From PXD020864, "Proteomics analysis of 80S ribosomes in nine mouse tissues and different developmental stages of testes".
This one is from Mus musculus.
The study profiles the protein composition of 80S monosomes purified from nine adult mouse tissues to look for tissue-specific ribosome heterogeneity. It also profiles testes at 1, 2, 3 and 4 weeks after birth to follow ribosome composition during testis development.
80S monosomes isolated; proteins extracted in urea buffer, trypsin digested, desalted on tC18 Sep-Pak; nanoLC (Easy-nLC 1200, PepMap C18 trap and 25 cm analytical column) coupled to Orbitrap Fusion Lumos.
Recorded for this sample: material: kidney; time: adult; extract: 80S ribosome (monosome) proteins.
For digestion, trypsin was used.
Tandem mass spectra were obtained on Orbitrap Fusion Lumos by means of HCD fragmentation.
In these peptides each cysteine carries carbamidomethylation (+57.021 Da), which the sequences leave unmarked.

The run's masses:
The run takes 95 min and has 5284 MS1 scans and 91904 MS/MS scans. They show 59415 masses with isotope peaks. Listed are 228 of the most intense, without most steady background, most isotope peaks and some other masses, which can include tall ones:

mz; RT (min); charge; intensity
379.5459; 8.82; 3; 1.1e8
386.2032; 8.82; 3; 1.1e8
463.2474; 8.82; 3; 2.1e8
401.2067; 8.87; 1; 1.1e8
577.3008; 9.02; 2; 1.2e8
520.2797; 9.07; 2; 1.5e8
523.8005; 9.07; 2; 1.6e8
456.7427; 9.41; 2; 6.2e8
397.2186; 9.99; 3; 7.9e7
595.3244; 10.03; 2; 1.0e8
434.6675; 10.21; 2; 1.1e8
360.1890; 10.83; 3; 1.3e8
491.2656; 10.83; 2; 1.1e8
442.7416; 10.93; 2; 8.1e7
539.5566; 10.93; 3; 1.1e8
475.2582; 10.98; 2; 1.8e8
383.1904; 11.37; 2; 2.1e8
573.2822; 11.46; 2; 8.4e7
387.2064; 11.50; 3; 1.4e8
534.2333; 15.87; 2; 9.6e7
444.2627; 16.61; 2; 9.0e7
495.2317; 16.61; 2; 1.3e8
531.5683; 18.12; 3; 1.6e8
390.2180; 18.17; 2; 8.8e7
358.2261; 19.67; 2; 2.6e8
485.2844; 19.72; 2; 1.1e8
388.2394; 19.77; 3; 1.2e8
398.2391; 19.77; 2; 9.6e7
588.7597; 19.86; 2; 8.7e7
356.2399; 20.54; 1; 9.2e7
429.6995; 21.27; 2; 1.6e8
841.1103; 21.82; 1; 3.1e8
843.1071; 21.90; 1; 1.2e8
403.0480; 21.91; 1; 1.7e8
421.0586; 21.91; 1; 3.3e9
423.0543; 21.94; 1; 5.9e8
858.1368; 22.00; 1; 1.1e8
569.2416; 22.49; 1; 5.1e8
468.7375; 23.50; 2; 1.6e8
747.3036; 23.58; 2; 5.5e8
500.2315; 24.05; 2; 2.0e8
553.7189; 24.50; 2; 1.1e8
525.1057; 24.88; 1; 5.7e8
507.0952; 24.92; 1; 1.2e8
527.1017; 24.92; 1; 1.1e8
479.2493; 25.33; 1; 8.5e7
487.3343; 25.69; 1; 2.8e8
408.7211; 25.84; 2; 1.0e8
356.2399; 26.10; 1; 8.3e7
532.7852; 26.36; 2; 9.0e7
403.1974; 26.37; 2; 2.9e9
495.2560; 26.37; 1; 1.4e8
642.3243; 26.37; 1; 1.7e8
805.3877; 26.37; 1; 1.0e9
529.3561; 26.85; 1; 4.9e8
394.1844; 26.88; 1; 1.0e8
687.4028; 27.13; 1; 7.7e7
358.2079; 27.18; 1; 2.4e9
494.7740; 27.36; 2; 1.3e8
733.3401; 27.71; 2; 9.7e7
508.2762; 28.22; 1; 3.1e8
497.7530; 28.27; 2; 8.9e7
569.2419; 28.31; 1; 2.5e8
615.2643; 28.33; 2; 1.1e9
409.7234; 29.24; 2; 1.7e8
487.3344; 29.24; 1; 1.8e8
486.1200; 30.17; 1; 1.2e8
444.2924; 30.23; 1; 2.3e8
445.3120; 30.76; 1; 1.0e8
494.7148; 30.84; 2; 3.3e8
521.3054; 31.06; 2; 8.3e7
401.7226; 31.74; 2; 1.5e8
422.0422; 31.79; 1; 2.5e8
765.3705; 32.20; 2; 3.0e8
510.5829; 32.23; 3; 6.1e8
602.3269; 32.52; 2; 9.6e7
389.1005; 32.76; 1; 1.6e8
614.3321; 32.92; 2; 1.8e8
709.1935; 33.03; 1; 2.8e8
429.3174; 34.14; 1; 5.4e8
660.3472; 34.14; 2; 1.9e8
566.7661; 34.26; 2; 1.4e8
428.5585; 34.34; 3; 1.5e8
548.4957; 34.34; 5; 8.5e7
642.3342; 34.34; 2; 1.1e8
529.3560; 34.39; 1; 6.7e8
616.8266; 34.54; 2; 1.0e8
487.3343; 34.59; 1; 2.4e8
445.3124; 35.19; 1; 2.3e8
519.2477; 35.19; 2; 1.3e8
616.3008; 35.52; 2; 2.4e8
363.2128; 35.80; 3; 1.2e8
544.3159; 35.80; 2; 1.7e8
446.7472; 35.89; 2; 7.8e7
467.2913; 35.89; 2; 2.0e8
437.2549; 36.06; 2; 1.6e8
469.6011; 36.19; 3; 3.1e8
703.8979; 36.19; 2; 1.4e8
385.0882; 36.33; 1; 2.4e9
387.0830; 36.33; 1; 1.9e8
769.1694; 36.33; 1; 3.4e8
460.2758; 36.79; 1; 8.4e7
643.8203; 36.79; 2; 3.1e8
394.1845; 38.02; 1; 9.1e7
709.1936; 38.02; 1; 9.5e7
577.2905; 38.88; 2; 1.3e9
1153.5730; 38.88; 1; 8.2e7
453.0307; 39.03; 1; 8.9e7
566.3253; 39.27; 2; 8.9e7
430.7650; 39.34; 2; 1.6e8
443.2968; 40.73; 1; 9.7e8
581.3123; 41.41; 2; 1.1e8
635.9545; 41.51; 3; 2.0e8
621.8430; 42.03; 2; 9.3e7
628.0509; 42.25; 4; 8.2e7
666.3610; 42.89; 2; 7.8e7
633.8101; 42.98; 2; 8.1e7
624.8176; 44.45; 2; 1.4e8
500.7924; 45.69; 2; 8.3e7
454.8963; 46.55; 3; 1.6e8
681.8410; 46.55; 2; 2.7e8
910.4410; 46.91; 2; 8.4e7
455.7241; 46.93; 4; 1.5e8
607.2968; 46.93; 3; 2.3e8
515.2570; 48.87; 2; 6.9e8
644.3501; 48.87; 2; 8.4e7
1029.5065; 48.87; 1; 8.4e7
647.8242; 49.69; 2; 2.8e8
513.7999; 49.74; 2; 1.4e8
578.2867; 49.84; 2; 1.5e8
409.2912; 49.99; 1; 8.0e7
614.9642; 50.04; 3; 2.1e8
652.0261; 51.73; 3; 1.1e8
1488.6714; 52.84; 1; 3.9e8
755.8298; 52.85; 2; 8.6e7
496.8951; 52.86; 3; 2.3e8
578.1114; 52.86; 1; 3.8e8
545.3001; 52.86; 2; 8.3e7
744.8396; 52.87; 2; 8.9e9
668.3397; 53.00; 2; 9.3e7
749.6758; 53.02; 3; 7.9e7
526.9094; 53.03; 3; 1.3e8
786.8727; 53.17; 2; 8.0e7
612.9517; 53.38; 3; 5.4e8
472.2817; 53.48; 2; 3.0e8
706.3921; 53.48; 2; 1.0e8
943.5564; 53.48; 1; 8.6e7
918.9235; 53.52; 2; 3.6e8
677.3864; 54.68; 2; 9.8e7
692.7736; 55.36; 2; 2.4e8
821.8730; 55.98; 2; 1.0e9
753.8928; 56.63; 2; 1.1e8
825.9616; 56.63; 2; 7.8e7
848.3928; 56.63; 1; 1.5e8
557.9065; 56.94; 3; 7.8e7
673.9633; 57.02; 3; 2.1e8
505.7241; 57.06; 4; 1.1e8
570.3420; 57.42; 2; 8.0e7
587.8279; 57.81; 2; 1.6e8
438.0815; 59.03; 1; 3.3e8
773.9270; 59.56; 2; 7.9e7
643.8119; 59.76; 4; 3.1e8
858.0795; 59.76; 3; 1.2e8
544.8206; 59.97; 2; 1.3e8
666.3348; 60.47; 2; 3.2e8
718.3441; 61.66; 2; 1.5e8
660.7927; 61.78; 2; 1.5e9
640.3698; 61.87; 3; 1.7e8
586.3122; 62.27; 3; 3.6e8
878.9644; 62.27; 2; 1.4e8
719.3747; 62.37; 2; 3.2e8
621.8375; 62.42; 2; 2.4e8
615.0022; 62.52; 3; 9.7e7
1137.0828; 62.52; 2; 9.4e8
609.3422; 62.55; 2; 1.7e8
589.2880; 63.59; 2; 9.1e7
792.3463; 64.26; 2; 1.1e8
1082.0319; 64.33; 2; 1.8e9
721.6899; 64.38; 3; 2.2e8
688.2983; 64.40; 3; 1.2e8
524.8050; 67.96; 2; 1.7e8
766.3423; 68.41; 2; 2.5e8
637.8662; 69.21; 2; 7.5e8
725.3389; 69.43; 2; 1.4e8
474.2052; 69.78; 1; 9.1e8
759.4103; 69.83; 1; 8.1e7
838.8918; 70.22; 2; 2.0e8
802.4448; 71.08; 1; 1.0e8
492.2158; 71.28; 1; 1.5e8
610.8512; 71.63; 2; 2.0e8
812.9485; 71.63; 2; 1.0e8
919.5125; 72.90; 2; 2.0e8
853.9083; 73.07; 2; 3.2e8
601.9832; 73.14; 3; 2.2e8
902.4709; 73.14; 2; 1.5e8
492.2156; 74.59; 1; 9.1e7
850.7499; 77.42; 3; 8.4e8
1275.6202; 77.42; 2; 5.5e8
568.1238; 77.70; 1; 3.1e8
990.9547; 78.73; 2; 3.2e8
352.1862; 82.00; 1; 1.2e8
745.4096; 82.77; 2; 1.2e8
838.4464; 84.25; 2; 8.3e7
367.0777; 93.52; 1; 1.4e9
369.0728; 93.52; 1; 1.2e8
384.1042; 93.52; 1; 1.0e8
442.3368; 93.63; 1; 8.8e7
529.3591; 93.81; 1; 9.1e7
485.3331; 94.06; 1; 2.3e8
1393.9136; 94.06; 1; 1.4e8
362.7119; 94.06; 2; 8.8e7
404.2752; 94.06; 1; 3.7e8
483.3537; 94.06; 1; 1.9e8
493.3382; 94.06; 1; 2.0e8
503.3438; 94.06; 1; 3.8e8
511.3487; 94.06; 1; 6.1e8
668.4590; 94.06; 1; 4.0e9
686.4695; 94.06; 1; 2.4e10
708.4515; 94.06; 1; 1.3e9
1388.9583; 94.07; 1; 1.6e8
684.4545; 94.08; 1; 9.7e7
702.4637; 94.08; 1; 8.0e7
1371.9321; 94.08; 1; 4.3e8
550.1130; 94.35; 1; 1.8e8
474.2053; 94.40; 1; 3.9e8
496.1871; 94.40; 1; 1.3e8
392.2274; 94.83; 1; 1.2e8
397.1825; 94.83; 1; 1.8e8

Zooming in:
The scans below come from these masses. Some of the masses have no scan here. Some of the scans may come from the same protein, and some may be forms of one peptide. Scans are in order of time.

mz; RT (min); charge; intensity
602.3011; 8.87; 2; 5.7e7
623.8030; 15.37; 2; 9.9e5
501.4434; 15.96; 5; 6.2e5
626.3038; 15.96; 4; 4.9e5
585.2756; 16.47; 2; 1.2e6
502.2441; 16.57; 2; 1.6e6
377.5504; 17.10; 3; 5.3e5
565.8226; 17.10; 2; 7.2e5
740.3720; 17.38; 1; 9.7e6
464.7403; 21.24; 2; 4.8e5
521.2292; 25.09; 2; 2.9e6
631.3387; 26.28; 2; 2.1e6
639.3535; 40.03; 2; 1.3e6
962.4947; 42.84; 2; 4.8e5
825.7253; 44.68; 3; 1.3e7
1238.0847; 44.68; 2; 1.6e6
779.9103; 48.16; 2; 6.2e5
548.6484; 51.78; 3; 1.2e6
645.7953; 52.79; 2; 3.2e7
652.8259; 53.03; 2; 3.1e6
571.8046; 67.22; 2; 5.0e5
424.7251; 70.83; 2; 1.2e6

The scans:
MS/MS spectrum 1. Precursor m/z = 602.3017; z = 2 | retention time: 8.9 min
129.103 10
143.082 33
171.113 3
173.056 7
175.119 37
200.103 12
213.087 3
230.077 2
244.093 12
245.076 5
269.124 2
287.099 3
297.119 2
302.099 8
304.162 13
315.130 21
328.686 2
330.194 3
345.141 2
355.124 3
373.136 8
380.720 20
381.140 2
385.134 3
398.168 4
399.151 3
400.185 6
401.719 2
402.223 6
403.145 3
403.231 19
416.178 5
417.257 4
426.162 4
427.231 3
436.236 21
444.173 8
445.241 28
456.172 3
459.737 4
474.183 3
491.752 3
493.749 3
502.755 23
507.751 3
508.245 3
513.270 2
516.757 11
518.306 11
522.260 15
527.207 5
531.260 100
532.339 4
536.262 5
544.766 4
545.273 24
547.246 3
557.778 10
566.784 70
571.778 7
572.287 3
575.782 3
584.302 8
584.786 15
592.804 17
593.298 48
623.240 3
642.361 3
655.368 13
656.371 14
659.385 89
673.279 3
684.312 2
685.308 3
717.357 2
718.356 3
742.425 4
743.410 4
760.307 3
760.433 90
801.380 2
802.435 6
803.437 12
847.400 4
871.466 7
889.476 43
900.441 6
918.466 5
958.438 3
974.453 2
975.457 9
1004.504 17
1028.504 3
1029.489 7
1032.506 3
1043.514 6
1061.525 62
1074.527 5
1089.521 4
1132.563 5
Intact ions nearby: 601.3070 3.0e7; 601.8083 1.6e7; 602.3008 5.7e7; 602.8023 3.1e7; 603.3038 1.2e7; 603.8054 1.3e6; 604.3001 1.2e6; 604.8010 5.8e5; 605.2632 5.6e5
Assignment: AAGDETGAKVER
Match confidence: 0.99
Source protein: Small ribosomal subunit protein eS1 (Rps3a, P97351)
Assignments:
175.119	y1
304.162	y2
403.231	y3
659.385	y6
330.194	y6 2+
760.433	y7
380.720	y7 2+
889.476	y8
445.241	y8 2+
1004.504	y9
502.755	y9 2+
1061.525	y10
531.260	y10 2+
1132.563	y11
566.784	y11 2+
143.082	b2
200.103	b3
315.130	b4
444.173	b5
673.279	b8
801.380	b9
900.441	b10
1029.489	b11
642.361	y6-NH3
742.425	y7-H2O
743.410	y7-NH3
871.466	y8-H2O
436.236	y8-H2O 2+
493.749	y9-H2O 2+
1043.514	y10-H2O
522.260	y10-H2O 2+
557.778	y11-H2O 2+
297.119	b4-H2O
426.162	b5-H2O
527.207	b6-H2O
416.178	a5
593.298	precursor-H2O 2+
173.056	GD internal
244.093	AGD internal
245.076	DE internal
302.099	GDE internal
373.136	AGDE internal
403.145	GDET internal

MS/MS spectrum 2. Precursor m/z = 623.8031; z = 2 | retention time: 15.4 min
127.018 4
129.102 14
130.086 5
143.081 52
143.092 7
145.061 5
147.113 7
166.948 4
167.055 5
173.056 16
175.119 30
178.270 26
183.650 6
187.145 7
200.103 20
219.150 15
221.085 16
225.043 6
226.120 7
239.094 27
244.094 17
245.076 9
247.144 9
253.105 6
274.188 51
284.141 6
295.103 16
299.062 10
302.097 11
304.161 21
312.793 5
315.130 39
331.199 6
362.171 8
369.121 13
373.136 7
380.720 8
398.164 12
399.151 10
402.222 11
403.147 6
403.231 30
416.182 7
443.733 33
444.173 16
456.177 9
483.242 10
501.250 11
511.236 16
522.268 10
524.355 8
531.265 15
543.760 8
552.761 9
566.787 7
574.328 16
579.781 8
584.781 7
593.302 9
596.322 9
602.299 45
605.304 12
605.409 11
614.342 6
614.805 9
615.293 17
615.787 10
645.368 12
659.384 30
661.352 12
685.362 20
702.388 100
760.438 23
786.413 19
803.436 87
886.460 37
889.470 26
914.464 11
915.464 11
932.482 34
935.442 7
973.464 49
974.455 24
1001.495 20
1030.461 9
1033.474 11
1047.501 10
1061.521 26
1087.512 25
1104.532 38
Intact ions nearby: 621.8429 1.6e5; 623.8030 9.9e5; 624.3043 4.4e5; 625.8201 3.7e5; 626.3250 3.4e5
Against scan 1, this peptide measures about 43.00 Da heavier. Shared peaks include scan 1's b2, b3, b4, b5, y1, y2 and y3. Moved by the same mass, divided by the ion's charge: scan 1's y6 to 702.388, y7 to 803.436, y7 2+ to 402.222, y8 to 932.482, y9 to 1047.501.
Assignment: AAGDETGAK(+43.01)VER
Match confidence: 0.90
Source protein: Small ribosomal subunit protein eS1 (Rps3a, P97351)
Assignments:
175.119	y1
304.161	y2
403.231	y3
574.328	y4
645.368	y5
702.388	y6
803.436	y7
402.222	y7 2+
932.482	y8
1047.501	y9
1104.532	y10
552.761	y10 2+
143.081	b2
200.103	b3
315.130	b4
444.173	b5
685.362	y6-NH3
786.413	y7-NH3
914.464	y8-H2O
543.760	y10-H2O 2+
614.805	precursor-H2O 2+
615.293	precursor-NH3 2+
145.061	GD-CO internal
173.056	GD internal
244.094	AGD internal
245.076	DE internal
302.097	GDE internal
373.136	AGDE internal
403.147	GDET internal
915.464	y8-H2O 13C

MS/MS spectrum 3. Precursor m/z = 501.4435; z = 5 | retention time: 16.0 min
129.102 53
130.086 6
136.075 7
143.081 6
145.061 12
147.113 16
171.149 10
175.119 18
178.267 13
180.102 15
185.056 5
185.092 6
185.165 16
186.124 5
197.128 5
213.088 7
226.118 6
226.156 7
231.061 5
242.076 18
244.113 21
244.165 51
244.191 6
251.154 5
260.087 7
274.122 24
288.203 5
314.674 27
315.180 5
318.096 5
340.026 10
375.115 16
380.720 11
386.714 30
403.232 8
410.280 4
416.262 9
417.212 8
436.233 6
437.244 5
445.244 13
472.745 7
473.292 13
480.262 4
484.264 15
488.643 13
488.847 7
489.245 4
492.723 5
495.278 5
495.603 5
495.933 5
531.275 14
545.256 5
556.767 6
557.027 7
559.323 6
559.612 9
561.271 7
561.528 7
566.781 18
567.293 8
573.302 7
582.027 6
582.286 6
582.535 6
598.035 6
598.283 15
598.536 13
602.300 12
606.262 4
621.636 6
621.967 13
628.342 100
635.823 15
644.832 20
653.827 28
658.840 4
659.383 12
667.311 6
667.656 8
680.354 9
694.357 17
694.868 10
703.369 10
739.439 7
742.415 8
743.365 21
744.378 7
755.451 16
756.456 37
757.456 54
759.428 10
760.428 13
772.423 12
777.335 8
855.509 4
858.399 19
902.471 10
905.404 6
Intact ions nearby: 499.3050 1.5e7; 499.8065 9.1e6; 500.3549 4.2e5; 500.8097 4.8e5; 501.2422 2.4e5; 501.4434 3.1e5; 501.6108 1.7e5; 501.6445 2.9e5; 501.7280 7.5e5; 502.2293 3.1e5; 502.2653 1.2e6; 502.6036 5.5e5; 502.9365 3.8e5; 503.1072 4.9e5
Assignment: LM(+15.99)ELHGEGGSSGKAAGDETGAKVER selected as M+1
Match confidence: 0.90
Source protein: Small ribosomal subunit protein eS1 (Rps3a, P97351)
Assignments:
175.119	y1
403.232	y3
659.383	y6
760.428	y7
380.720	y7 2+
445.244	y8 2+
566.781	y11 2+
602.300	y12 2+
694.868	y14 2+
559.612	y18 3+
621.636	y20 3+
667.311	y21 3+
742.415	y7-H2O
436.233	y8-H2O 2+
197.128	b2-CH4SO
621.967	y20 3+ 13C

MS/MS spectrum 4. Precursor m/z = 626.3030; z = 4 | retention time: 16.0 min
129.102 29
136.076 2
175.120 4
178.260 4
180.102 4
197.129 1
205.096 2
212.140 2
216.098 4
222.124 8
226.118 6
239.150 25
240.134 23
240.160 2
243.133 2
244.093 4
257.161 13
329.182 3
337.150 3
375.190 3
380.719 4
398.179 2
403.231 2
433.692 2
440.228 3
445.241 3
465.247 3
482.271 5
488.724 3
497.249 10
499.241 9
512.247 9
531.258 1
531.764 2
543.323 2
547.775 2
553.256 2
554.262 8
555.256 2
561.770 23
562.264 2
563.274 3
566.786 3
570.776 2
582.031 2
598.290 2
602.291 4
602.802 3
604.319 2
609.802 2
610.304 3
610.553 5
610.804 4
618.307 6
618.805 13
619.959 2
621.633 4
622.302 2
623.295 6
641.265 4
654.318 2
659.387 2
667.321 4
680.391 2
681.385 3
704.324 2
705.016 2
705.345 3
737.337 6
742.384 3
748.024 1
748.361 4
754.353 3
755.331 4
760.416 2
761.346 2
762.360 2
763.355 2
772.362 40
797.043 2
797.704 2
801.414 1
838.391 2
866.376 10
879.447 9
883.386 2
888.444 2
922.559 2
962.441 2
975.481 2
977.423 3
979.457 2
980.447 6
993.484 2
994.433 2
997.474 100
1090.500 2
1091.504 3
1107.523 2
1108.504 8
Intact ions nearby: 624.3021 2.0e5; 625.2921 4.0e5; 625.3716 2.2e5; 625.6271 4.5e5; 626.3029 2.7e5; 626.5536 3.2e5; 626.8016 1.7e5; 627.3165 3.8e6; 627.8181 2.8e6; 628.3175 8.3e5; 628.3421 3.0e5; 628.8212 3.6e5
Compared with scan 1, this peptide measures about 1298.59 Da heavier. The peaks in common include that scan's y1, y3, y6, y7 2+, y8 2+, y10 2+ and y11 2+.
Assignment: LM(+15.99)ELHGEGGSSGKAAGDETGAKVER
Match confidence: 0.90
Source protein: Small ribosomal subunit protein eS1 (Rps3a, P97351)
Assignments:
175.120	y1
403.231	y3
659.387	y6
380.719	y7 2+
445.241	y8 2+
531.258	y10 2+
566.786	y11 2+
602.291	y12 2+
621.633	y20 3+
667.321	y21 3+
705.016	y22 3+
748.024	y23 3+
797.043	y24 3+
883.386	b8
257.161	y4-H2O 2+
197.129	b2-CH4SO
622.302	b5-H2O
977.423	b21-H2O 2+
1091.504	b23-NH3 2+
610.304	precursor-CH4SO 4+
610.553	precursor-CH4SO 4+ 13C
610.804	precursor-CH4SO 4+ 13C2
705.345	y22 3+ 13C

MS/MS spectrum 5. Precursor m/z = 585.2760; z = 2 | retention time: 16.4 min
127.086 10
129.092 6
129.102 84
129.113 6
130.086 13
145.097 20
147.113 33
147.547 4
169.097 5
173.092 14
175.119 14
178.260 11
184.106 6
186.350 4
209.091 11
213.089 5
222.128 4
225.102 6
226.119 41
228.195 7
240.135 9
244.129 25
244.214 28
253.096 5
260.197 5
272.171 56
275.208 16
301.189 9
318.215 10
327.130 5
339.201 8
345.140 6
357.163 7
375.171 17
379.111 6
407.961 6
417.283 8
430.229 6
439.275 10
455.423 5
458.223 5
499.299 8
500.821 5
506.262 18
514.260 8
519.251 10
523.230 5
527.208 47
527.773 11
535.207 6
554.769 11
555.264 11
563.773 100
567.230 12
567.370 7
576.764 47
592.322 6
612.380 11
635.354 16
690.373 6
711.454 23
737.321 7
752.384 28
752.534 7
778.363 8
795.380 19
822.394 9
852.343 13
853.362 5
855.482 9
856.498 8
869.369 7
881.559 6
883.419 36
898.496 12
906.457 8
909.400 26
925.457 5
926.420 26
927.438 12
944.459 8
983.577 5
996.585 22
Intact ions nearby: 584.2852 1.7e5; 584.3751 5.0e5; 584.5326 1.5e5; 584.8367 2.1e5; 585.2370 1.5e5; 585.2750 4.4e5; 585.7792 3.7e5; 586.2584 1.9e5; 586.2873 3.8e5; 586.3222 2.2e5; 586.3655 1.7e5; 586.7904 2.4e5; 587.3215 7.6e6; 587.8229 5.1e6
Assignment: DKMCSMVK(+43.01)K
Match confidence: 0.90
Source protein: Small ribosomal subunit protein eS1 (Rps3a, P97351)
Assignments:
147.113	y1
318.215	y2
417.283	y3
635.354	y5
795.380	y6
926.420	y7
527.773	y8 2+
244.129	b2
375.171	b3
535.207	b4
852.343	b7
129.102	y1-H2O
130.086	y1-NH3
301.189	y2-NH3
778.363	y6-NH3
909.400	y7-NH3
519.251	y8-NH3 2+
226.119	b2-H2O
357.163	b3-H2O
576.764	precursor-NH3 2+
379.111	MCS internal

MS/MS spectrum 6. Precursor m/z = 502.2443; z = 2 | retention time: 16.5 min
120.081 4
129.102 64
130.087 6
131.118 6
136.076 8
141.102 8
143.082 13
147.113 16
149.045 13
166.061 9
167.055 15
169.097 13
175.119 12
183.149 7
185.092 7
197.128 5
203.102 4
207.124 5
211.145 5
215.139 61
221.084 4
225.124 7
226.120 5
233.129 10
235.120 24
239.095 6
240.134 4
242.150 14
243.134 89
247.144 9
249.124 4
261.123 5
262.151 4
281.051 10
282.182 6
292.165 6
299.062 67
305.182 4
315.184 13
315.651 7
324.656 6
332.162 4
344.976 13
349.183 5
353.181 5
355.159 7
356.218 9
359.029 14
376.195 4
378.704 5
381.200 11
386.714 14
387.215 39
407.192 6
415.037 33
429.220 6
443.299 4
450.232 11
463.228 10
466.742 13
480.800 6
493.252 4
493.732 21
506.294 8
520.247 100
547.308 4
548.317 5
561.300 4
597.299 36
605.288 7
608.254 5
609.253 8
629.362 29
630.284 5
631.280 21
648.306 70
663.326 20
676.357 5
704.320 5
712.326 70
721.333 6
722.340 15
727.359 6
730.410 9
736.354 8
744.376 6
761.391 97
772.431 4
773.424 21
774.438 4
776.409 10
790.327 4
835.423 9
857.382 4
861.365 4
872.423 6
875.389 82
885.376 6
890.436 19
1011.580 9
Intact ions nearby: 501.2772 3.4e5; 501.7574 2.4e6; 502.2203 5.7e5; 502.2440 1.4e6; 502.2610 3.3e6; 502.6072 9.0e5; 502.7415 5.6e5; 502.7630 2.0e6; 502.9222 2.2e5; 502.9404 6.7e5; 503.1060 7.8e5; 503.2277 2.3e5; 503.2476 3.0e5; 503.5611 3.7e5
Assignment: KYDFTSSR
Match confidence: 0.99
Source protein: Very-long-chain enoyl-CoA reductase (Tecr, Q9CY27)
Assignments:
175.119	y1
262.151	y2
349.183	y3
450.232	y4
597.299	y5
712.326	y6
875.389	y7
292.165	b2
407.192	b3
857.382	y7-H2O
493.732	precursor-NH3 2+
120.081	Imm-F
136.076	Imm-Y
Probable second peptide in the scan: LELQGSNSR [z=2] - b2 243.134, b3 356.218, y3 376.195, y4 463.228, y5 520.247, y6 648.306, y7 761.391, y8 890.436

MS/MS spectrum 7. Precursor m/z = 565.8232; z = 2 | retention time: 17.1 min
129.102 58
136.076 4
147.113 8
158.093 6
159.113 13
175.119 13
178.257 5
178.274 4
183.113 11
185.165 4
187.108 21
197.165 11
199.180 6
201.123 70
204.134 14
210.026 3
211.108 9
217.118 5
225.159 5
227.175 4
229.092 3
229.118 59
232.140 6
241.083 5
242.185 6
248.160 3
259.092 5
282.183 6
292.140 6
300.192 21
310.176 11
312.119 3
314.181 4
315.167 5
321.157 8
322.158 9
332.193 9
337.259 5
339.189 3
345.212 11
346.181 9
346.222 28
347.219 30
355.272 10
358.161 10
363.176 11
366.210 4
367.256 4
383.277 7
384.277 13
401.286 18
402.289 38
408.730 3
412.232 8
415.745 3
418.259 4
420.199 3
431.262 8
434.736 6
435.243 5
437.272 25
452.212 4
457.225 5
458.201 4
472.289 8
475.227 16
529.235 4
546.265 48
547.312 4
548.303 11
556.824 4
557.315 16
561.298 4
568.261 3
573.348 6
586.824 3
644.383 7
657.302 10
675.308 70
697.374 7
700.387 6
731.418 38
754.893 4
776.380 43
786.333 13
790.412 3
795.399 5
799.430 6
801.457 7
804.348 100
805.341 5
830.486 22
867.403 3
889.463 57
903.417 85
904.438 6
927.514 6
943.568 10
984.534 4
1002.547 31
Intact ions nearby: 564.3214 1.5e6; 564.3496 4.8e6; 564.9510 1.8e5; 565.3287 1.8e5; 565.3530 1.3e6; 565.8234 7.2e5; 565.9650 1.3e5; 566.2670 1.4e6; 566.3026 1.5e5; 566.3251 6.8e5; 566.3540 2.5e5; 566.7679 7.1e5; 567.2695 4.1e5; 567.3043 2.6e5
Assignment: KLITEDVQGK
Match confidence: 0.99
Source protein: Small ribosomal subunit protein eS1 (Rps3a, P97351)
Assignments:
147.113	y1
204.134	y2
332.193	y3
431.262	y4
776.380	y7
889.463	y8
1002.547	y9
242.185	b2
355.272	b3
700.387	b6
927.514	b8
984.534	b9
129.102	y1-H2O
187.108	y2-NH3
314.181	y3-H2O
315.167	y3-NH3
225.159	b2-NH3
337.259	b3-H2O
556.824	precursor-H2O 2+
557.315	precursor-NH3 2+

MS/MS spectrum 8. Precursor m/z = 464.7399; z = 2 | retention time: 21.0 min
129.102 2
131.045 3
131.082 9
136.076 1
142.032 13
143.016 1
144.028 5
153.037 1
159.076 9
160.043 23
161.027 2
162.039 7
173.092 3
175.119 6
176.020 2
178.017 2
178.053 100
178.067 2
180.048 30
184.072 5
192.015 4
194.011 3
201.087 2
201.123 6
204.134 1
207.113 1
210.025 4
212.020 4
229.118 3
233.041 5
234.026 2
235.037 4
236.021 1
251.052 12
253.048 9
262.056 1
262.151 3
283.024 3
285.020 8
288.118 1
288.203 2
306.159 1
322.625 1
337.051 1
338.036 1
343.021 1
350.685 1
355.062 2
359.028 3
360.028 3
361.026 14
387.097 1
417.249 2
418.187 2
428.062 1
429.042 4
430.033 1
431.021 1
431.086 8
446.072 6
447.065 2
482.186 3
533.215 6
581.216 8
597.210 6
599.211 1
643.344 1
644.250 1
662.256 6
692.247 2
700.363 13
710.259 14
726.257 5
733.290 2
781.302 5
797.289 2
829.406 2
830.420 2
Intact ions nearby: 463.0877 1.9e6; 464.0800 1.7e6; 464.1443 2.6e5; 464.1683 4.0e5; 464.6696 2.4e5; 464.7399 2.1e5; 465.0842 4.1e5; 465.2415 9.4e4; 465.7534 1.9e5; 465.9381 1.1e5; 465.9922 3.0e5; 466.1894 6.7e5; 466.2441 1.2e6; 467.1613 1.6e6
Assignment: VEGPEEIR
Match confidence: 0.90
Source protein: Citramalyl-CoA lyase, mitochondrial (Clybl, Q8R4N0)
Assignments:
175.119	y1
288.203	y2
417.249	y3
643.344	y5
700.363	y6
350.685	y6 2+
829.406	y7
229.118	b2
201.123	a2

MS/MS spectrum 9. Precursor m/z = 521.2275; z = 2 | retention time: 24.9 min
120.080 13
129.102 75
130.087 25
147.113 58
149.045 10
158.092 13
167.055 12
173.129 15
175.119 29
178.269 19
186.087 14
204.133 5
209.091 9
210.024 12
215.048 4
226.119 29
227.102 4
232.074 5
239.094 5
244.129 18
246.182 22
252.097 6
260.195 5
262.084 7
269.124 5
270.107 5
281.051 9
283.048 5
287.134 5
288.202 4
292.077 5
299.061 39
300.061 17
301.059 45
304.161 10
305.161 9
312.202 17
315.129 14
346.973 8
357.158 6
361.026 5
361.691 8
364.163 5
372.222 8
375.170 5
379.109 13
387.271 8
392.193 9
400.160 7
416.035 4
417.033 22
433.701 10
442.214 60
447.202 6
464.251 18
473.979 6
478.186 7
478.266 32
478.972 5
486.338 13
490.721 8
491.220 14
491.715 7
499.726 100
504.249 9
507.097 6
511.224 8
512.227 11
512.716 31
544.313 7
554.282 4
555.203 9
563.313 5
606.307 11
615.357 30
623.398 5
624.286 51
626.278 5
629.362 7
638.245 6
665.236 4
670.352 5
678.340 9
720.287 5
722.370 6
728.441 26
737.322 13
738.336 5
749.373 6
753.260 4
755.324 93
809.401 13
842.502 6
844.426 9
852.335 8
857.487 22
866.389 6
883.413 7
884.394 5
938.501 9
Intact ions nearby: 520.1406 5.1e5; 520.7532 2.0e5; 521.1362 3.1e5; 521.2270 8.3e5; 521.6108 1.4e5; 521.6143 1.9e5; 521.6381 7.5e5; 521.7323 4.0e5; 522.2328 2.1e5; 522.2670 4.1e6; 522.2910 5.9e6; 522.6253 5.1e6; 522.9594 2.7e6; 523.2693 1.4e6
Assignment: (+43.01)-DKMCSMVK
Match confidence: 0.85
Alternative assignments: another sequence or form - 0.15
Source protein: Small ribosomal subunit protein eS1 (Rps3a, P97351)
Assignments:
147.113	y1
246.182	y2
464.251	y4
624.286	y5
755.324	y6
883.413	y7
442.214	y7 2+
287.134	b2
665.236	b5
129.102	y1-H2O
130.087	y1-NH3
737.322	y6-H2O
866.389	y7-NH3
433.701	y7-NH3 2+
269.124	b2-H2O
270.107	b2-NH3
400.160	b3-H2O
512.227	precursor-H2O 2+
512.716	precursor-NH3 2+
379.109	MCS internal

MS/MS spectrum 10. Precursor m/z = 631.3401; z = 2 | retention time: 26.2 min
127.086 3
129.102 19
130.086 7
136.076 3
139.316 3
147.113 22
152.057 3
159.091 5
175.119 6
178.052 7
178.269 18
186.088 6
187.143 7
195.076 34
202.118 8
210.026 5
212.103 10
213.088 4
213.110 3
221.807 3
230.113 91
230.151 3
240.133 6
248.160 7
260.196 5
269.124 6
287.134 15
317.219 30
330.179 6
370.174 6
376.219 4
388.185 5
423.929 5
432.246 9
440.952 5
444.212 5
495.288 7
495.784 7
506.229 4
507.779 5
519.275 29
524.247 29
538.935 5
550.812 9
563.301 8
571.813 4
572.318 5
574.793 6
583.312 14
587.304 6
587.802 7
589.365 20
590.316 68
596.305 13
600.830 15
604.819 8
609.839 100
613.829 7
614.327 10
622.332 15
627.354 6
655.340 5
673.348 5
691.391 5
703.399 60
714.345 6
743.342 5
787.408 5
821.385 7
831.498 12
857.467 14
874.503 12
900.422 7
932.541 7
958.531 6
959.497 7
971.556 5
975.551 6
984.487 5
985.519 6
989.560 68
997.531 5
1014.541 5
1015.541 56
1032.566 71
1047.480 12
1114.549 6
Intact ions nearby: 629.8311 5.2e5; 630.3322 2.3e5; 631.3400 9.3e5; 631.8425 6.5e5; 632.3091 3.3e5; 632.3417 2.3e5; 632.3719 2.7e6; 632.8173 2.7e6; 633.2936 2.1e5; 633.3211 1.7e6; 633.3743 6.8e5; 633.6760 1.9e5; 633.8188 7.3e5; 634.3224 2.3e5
Assignment: TQGTK(+43.01)IASDGLK
Match confidence: 0.90
Source protein: Small ribosomal subunit protein eS1 (Rps3a, P97351)
Assignments:
147.113	y1
260.196	y2
317.219	y3
432.246	y4
519.275	y5
590.316	y6
703.399	y7
874.503	y8
975.551	y9
1032.566	y10
230.113	b2
287.134	b3
388.185	b4
129.102	y1-H2O
130.086	y1-NH3
857.467	y8-NH3
958.531	y9-NH3
1015.541	y10-NH3
507.779	y10-H2O 2+
571.813	y11-H2O 2+
212.103	b2-H2O
213.088	b2-NH3
269.124	b3-H2O
370.174	b4-H2O
655.340	b6-NH3
984.487	b10-H2O
202.118	a2
622.332	precursor-H2O 2+
186.088	QG internal
330.179	GTK(+43.01) internal
572.318	y11-H2O 2+ 13C

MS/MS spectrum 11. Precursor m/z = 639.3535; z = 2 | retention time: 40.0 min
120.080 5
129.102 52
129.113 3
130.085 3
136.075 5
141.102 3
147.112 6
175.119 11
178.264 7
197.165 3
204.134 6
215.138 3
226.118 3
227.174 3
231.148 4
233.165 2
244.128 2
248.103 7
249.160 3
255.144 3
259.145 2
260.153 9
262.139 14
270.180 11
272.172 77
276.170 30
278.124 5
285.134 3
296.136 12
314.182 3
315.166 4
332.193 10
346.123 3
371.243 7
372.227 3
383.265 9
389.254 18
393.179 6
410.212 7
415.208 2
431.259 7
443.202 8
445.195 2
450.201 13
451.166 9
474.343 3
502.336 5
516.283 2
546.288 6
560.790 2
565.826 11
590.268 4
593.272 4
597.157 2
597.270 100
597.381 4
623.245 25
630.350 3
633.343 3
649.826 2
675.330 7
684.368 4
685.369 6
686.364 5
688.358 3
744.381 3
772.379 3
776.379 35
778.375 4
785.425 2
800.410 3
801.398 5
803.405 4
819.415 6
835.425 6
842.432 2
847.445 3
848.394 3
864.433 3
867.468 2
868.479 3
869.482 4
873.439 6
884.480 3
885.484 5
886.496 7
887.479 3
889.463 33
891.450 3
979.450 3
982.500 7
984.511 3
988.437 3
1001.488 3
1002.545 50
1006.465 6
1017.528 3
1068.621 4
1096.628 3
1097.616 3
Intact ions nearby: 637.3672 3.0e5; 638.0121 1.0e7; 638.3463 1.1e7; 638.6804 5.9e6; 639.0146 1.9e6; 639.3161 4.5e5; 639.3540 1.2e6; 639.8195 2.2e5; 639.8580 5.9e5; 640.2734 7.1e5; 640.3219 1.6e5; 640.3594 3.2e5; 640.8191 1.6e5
Against scan 7, the neutral mass is about 147.06 Da heavier. The peaks in common include that scan's y1, y2, y3, y4, y7, y8 and y9. Moved by the same mass: scan 7's b2 to 389.254 (b3 here), b3 to 502.336 (b4 here).
Assignment: FKLITEDVQGK
Match confidence: 0.90
Source protein: Small ribosomal subunit protein eS1 (Rps3a, P97351)
Assignments:
147.112	y1
204.134	y2
332.193	y3
431.259	y4
546.288	y5
675.330	y6
776.379	y7
889.463	y8
1002.545	y9
565.826	y10 2+
276.170	b2
389.254	b3
502.336	b4
129.102	y1-H2O
130.085	y1-NH3
314.182	y3-H2O
315.166	y3-NH3
259.145	b2-NH3
371.243	b3-H2O
372.227	b3-NH3
474.343	a4
630.350	precursor-H2O 2+
346.123	TED internal
445.195	TEDV internal
120.080	Imm-F

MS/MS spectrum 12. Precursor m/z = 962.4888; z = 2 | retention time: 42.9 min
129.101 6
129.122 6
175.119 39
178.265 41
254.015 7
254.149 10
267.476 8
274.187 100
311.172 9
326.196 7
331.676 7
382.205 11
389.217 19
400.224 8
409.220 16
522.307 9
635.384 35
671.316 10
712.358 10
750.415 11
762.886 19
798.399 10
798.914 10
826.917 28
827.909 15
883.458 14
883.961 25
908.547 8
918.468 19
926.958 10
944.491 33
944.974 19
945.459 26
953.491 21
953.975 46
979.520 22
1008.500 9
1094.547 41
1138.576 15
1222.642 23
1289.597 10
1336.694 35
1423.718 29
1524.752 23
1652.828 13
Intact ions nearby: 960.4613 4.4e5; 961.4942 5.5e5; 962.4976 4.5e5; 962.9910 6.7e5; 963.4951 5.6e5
Assignment: ASIGATSNKDTQDILYAR
Match confidence: 0.99
Source protein: Citramalyl-CoA lyase, mitochondrial (Clybl, Q8R4N0)
Assignments:
175.119	y1
409.220	y3
522.307	y4
635.384	y5
750.415	y6
979.520	y8
1094.547	y9
1222.642	y10
1336.694	y11
1423.718	y12
712.358	y12 2+
1524.752	y13
762.886	y13 2+
798.399	y14 2+
1652.828	y15
826.917	y15 2+
883.458	y16 2+
400.224	b5
945.459	b10
1289.597	b13
918.468	y17-NH3 2+
254.149	b3-H2O
311.172	b4-H2O
382.205	b5-H2O
953.491	precursor-H2O 2+
953.975	precursor-NH3 2+
883.961	y16 2+ 13C

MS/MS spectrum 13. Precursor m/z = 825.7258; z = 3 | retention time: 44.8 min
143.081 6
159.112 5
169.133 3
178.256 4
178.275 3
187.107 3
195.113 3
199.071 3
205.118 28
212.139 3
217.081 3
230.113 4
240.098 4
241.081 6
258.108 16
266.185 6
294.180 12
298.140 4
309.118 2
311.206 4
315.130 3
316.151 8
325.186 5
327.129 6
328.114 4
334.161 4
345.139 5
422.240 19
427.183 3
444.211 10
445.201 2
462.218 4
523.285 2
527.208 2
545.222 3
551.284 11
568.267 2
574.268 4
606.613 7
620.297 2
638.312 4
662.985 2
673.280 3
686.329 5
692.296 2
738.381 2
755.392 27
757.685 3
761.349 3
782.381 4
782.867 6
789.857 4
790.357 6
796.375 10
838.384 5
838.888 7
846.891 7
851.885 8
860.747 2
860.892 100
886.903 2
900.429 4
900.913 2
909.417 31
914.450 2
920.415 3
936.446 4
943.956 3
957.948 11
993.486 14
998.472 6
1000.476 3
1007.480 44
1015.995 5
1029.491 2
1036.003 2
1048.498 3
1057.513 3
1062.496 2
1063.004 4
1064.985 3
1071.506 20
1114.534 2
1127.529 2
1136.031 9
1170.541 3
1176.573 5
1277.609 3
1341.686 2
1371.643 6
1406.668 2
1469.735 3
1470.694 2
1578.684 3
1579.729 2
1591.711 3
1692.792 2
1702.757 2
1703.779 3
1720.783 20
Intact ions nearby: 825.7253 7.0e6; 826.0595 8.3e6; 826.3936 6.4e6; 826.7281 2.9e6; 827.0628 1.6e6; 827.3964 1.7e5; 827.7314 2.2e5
Relative to scan 1, the neutral mass is about 1271.57 Da heavier. The peaks in common include that scan's b2, b4, b8 and b11.
Assignment: AAGDETGAKVERADGYEPPVQESV
Match confidence: 0.98
Source protein: Small ribosomal subunit protein eS1 (Rps3a, P97351)
Assignments:
205.118	y2
334.161	y3
462.218	y4
755.392	y7
143.081	b2
315.130	b4
545.222	b6
673.280	b8
1029.491	b11
1371.643	b14
686.329	b14 2+
796.375	b16 2+
1720.783	b17
860.892	b17 2+
909.417	b18 2+
957.948	b19 2+
1007.480	b20 2+
1071.506	b21 2+
1136.031	b22 2+
187.107	y2-H2O
316.151	y3-H2O
444.211	y4-H2O
527.208	b6-H2O
620.297	b13-NH3 2+
1702.757	b17-H2O
851.885	b17-H2O 2+
900.913	b18-NH3 2+
998.472	b20-H2O 2+
1062.496	b21-H2O 2+
1063.004	b21-NH3 2+
1127.529	b22-NH3 2+
1170.541	b23-H2O 2+
1692.792	a17
195.113	PP internal
199.071	ES-H2O internal
217.081	ES internal
230.113	TGA internal
240.098	QE-H2O internal
258.108	QE internal
294.180	PPV internal
325.186	PVQ internal
327.129	QES-H2O internal
345.139	QES internal
422.240	PPVQ internal
551.284	PPVQE internal
638.312	PPVQES internal

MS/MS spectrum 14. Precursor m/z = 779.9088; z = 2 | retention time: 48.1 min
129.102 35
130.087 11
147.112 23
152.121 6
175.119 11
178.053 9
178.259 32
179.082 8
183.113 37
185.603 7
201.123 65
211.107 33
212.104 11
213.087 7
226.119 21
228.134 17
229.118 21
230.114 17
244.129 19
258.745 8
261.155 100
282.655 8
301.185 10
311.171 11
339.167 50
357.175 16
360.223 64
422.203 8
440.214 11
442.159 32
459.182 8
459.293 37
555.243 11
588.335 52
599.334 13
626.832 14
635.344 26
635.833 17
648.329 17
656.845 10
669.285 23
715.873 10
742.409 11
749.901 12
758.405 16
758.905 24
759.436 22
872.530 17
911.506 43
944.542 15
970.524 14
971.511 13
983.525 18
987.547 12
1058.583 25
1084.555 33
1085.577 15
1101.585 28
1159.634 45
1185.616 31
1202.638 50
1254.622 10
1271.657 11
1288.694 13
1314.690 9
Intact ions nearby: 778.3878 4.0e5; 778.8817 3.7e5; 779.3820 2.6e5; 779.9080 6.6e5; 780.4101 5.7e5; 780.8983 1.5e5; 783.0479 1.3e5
Assignment: EVQTNDLK(+43.01)EVVNK
Match confidence: 0.90
Source protein: Small ribosomal subunit protein eS1 (Rps3a, P97351)
Assignments:
147.112	y1
261.155	y2
360.223	y3
459.293	y4
588.335	y5
759.436	y6
987.547	y8
1101.585	y9
1202.638	y10
229.118	b2
357.175	b3
129.102	y1-H2O
130.087	y1-NH3
244.129	y2-NH3
742.409	y6-NH3
970.524	y8-NH3
1084.555	y9-NH3
1185.616	y10-NH3
656.845	y11-H2O 2+
211.107	b2-H2O
339.167	b3-H2O
440.214	b4-H2O
555.243	b5-NH3
669.285	b6-H2O
201.123	a2
212.104	QT-H2O internal
228.134	VQ internal
230.114	QT internal
459.182	QTND internal

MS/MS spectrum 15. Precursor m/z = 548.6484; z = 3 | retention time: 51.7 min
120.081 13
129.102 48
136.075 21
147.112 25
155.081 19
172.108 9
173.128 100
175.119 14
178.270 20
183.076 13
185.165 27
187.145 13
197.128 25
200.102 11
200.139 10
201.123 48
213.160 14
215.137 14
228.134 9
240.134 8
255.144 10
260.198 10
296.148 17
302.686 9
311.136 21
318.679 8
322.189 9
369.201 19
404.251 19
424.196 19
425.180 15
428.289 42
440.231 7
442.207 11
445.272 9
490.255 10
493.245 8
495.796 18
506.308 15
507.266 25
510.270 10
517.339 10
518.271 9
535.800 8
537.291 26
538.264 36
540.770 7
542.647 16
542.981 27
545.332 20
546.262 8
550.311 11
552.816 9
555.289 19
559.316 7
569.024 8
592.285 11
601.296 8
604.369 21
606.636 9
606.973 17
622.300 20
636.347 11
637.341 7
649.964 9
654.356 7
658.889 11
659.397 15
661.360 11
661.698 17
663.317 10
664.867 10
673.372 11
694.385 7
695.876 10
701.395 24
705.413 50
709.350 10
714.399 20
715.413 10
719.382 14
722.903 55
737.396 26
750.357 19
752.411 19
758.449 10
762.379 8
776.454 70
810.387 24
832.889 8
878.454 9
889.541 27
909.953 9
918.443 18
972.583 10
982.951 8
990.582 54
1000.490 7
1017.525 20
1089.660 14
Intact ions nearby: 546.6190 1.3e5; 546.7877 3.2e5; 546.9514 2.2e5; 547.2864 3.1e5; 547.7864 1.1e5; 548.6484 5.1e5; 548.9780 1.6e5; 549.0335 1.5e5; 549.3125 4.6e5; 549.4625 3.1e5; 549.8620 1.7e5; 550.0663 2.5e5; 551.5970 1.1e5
Assignment: QAQNIVTLATSIKEK
Match confidence: 0.99
Source protein: Citramalyl-CoA lyase, mitochondrial (Clybl, Q8R4N0)
Assignments:
147.112	y1
404.251	y3
517.339	y4
604.369	y5
302.686	y5 2+
705.413	y6
776.454	y7
889.541	y8
445.272	y8 2+
990.582	y9
495.796	y9 2+
1089.660	y10
545.332	y10 2+
658.889	y12 2+
758.449	y14 2+
200.102	b2
442.207	b4
555.289	b5
654.356	b6
129.102	y1-H2O
972.583	y9-H2O
714.399	y13-NH3 2+
183.076	b2-NH3
311.136	b3-NH3
424.196	b4-H2O
425.180	b4-NH3
538.264	b5-NH3
636.347	b6-H2O
637.341	b6-NH3
737.396	b7-H2O
172.108	a2
542.647	precursor-H2O 3+
542.981	precursor-NH3 3+

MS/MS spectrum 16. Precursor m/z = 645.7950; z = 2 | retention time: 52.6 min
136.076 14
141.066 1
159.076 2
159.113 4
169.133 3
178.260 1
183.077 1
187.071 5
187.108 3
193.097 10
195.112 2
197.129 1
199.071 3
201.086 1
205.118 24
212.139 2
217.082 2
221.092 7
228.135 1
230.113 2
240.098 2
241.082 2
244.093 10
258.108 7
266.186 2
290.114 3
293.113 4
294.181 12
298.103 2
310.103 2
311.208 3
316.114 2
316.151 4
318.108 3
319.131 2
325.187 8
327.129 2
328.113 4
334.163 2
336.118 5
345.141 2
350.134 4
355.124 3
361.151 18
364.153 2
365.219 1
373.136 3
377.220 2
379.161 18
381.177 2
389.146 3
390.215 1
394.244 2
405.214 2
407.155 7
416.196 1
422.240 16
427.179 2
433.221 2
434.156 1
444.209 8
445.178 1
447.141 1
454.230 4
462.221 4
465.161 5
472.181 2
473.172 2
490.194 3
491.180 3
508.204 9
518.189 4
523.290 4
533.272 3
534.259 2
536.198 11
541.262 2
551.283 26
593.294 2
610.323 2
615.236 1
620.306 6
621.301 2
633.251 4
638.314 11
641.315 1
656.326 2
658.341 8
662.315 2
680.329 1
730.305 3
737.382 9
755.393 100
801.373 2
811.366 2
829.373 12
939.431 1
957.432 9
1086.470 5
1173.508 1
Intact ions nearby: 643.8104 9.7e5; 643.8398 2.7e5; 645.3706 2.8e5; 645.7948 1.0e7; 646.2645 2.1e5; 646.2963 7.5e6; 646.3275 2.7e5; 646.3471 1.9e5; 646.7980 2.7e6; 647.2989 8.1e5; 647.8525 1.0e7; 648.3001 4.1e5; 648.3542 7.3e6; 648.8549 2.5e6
Compared with scan 13, this peptide measures about 1184.58 Da lighter. Recurring here: scan 13's y2, y3, y4 and y7. Moved by the same mass: that scan's b17 to 536.198 (b5 here).
Assignment: ADGYEPPVQESV
Match confidence: 0.99
Source protein: Small ribosomal subunit protein eS1 (Rps3a, P97351)
Assignments:
205.118	y2
334.163	y3
462.221	y4
658.341	y6
755.393	y7
187.071	b2
244.093	b3
407.155	b4
536.198	b5
633.251	b6
730.305	b7
829.373	b8
957.432	b9
1086.470	b10
1173.508	b11
187.108	y2-H2O
316.151	y3-H2O
444.209	y4-H2O
641.315	y6-NH3
737.382	y7-H2O
389.146	b4-H2O
518.189	b5-H2O
615.236	b6-H2O
811.366	b8-H2O
159.076	a2
379.161	a4
508.204	a5
801.373	a8
169.133	PV-CO internal
193.097	GY-CO internal
195.112	PP internal
197.129	PV internal
199.071	ES-H2O internal
217.082	ES internal
221.092	GY internal
228.135	VQ internal
230.113	QE-CO internal
240.098	QE-H2O internal
258.108	QE internal
293.113	YE internal
294.181	PPV internal
325.187	PVQ internal
327.129	QES-H2O internal
336.118	DGY internal
345.141	QES internal
350.134	GYE internal
422.240	PPVQ internal
454.230	PVQE internal
465.161	DGYE internal
541.262	PVQES internal
551.283	PPVQE internal
638.314	PPVQES internal
136.076	Imm-Y

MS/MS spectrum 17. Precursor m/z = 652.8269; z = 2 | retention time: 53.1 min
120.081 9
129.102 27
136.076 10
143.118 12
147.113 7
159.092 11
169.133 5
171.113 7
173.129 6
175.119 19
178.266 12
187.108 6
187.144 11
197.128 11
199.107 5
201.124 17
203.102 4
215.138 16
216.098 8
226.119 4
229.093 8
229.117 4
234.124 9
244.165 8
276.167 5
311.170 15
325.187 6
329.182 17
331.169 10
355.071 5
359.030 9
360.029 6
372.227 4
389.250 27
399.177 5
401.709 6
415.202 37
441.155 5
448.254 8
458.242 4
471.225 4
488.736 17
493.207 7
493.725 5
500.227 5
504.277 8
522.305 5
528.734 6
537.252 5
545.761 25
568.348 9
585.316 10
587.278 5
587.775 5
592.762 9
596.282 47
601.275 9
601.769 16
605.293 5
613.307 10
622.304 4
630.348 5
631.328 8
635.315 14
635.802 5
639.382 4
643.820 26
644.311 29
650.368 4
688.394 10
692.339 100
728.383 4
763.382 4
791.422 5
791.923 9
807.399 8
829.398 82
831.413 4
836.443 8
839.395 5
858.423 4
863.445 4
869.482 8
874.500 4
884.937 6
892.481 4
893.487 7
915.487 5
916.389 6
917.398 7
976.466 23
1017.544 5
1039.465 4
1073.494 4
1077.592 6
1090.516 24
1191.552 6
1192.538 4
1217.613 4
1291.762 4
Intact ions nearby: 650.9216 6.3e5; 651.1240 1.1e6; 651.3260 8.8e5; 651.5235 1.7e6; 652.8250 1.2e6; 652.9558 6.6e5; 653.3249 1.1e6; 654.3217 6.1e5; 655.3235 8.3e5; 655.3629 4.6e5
Assignment: LTNFHGMDLTR
Match confidence: 0.99
Source protein: Small ribosomal subunit protein eS1 (Rps3a, P97351)
Assignments:
175.119	y1
276.167	y2
389.250	y3
504.277	y4
635.315	y5
692.339	y6
829.398	y7
415.202	y7 2+
976.466	y8
488.736	y8 2+
1090.516	y9
545.761	y9 2+
1191.552	y10
596.282	y10 2+
215.138	b2
329.182	b3
613.307	b5
916.389	b8
372.227	y3-NH3
587.278	y10-H2O 2+
197.128	b2-H2O
311.170	b3-H2O
458.242	b4-H2O
187.144	a2
585.316	a5
643.820	precursor-H2O 2+
644.311	precursor-NH3 2+
201.124	DL-CO internal
216.098	TN internal
229.117	DL internal
399.177	NFH internal
441.155	HGMD internal
500.227	TNFH internal
120.081	Imm-F
587.775	y10-H2O 2+ 13C
917.398	b8 13C

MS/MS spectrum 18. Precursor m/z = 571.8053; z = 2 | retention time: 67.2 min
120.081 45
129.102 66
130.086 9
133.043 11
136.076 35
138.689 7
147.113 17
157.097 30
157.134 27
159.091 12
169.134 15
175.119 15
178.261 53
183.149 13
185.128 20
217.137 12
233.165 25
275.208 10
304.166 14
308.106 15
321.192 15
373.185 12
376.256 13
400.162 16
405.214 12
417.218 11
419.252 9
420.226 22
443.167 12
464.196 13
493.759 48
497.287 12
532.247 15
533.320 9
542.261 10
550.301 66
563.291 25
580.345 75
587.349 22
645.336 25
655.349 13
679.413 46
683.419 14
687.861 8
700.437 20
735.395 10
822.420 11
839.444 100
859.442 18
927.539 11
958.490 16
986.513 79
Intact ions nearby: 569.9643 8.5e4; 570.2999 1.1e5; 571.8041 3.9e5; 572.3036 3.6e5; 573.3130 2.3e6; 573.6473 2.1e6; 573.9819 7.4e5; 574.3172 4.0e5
Assignment: (+43.01)-LFCVGFTKK
Match confidence: 0.85
Alternative assignments: another sequence or form - 0.15
Source protein: Small ribosomal subunit protein eS1 (Rps3a, P97351)
Assignments:
147.113	y1
275.208	y2
376.256	y3
580.345	y5
679.413	y6
839.444	y7
420.226	y7 2+
986.513	y8
493.759	y8 2+
157.097	b1
304.166	b2
464.196	b3
130.086	y1-NH3
822.420	y7-NH3
129.102	a1
563.291	precursor-NH3 2+
308.106	FC internal
405.214	VGFT internal
120.081	Imm-F
133.043	Imm-C(cam)

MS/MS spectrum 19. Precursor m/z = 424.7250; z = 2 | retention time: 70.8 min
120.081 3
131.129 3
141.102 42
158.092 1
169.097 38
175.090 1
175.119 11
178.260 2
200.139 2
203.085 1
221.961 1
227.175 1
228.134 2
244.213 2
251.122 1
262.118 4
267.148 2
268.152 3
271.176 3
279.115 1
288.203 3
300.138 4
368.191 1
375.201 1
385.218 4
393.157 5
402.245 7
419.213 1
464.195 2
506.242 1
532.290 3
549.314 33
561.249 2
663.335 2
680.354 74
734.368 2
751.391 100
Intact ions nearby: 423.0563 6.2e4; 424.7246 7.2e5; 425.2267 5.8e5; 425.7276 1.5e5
Assignment: PAMFNIR
Match confidence: 0.99
Source protein: Small ribosomal subunit protein eS1 (Rps3a, P97351)
Assignments:
175.119	y1
288.203	y2
402.245	y3
549.314	y4
680.354	y5
751.391	y6
169.097	b2
300.138	b3
561.249	b5
158.092	y1-NH3
271.176	y2-NH3
385.218	y3-NH3
532.290	y4-NH3
734.368	y6-NH3
141.102	a2
175.090	AM-CO internal
200.139	NI-CO internal
203.085	AM internal
228.134	NI internal
251.122	MF-CO internal
262.118	FN internal
279.115	MF internal
375.201	FNI internal
393.157	MFN internal
464.195	AMFN internal
506.242	MFNI internal
120.081	Imm-F

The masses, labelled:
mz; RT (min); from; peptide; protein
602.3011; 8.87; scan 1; AAGDETGAKVER; Rps3a
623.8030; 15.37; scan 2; AAGDETGAK(+43.01)VER; Rps3a
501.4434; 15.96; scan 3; LM(+15.99)ELHGEGGSSGKAAGDETGAKVER selected as M+1; Rps3a
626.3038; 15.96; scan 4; LM(+15.99)ELHGEGGSSGKAAGDETGAKVER; Rps3a
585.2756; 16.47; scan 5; DKMCSMVK(+43.01)K; Rps3a
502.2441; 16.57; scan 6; KYDFTSSR; Tecr
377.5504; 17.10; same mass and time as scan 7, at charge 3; KLITEDVQGK; Rps3a
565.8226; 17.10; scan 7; KLITEDVQGK; Rps3a
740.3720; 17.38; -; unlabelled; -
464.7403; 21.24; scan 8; VEGPEEIR; Clybl
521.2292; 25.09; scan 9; (+43.01)-DKMCSMVK; Rps3a
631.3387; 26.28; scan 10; TQGTK(+43.01)IASDGLK; Rps3a
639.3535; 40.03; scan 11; FKLITEDVQGK; Rps3a
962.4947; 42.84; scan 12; ASIGATSNKDTQDILYAR; Clybl
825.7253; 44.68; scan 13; AAGDETGAKVERADGYEPPVQESV; Rps3a
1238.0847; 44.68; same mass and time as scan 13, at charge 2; AAGDETGAKVERADGYEPPVQESV; Rps3a
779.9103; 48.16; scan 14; EVQTNDLK(+43.01)EVVNK; Rps3a
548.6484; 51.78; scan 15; QAQNIVTLATSIKEK; Clybl
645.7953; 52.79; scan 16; ADGYEPPVQESV; Rps3a
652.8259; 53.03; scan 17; LTNFHGMDLTR; Rps3a
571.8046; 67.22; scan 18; (+43.01)-LFCVGFTKK; Rps3a
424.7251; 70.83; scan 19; PAMFNIR; Rps3a

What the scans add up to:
- Scans 1, 2, 3, 4, 5, 7, 9, 10, 11, 13, 14, 16, 17, 18 and 19: 13 peptides of Small ribosomal subunit protein eS1 (Rps3a, P97351). These scans cover residues 36-42, 52-63, 84-94, 97-116, 137-145, 175-187 and 228-264 of its 264 residues.
- Scans 8, 12 and 15: 3 peptides of Citramalyl-CoA lyase, mitochondrial (Clybl, Q8R4N0). These scans cover residues 136-143, 207-224 and 324-338 of its 338 residues.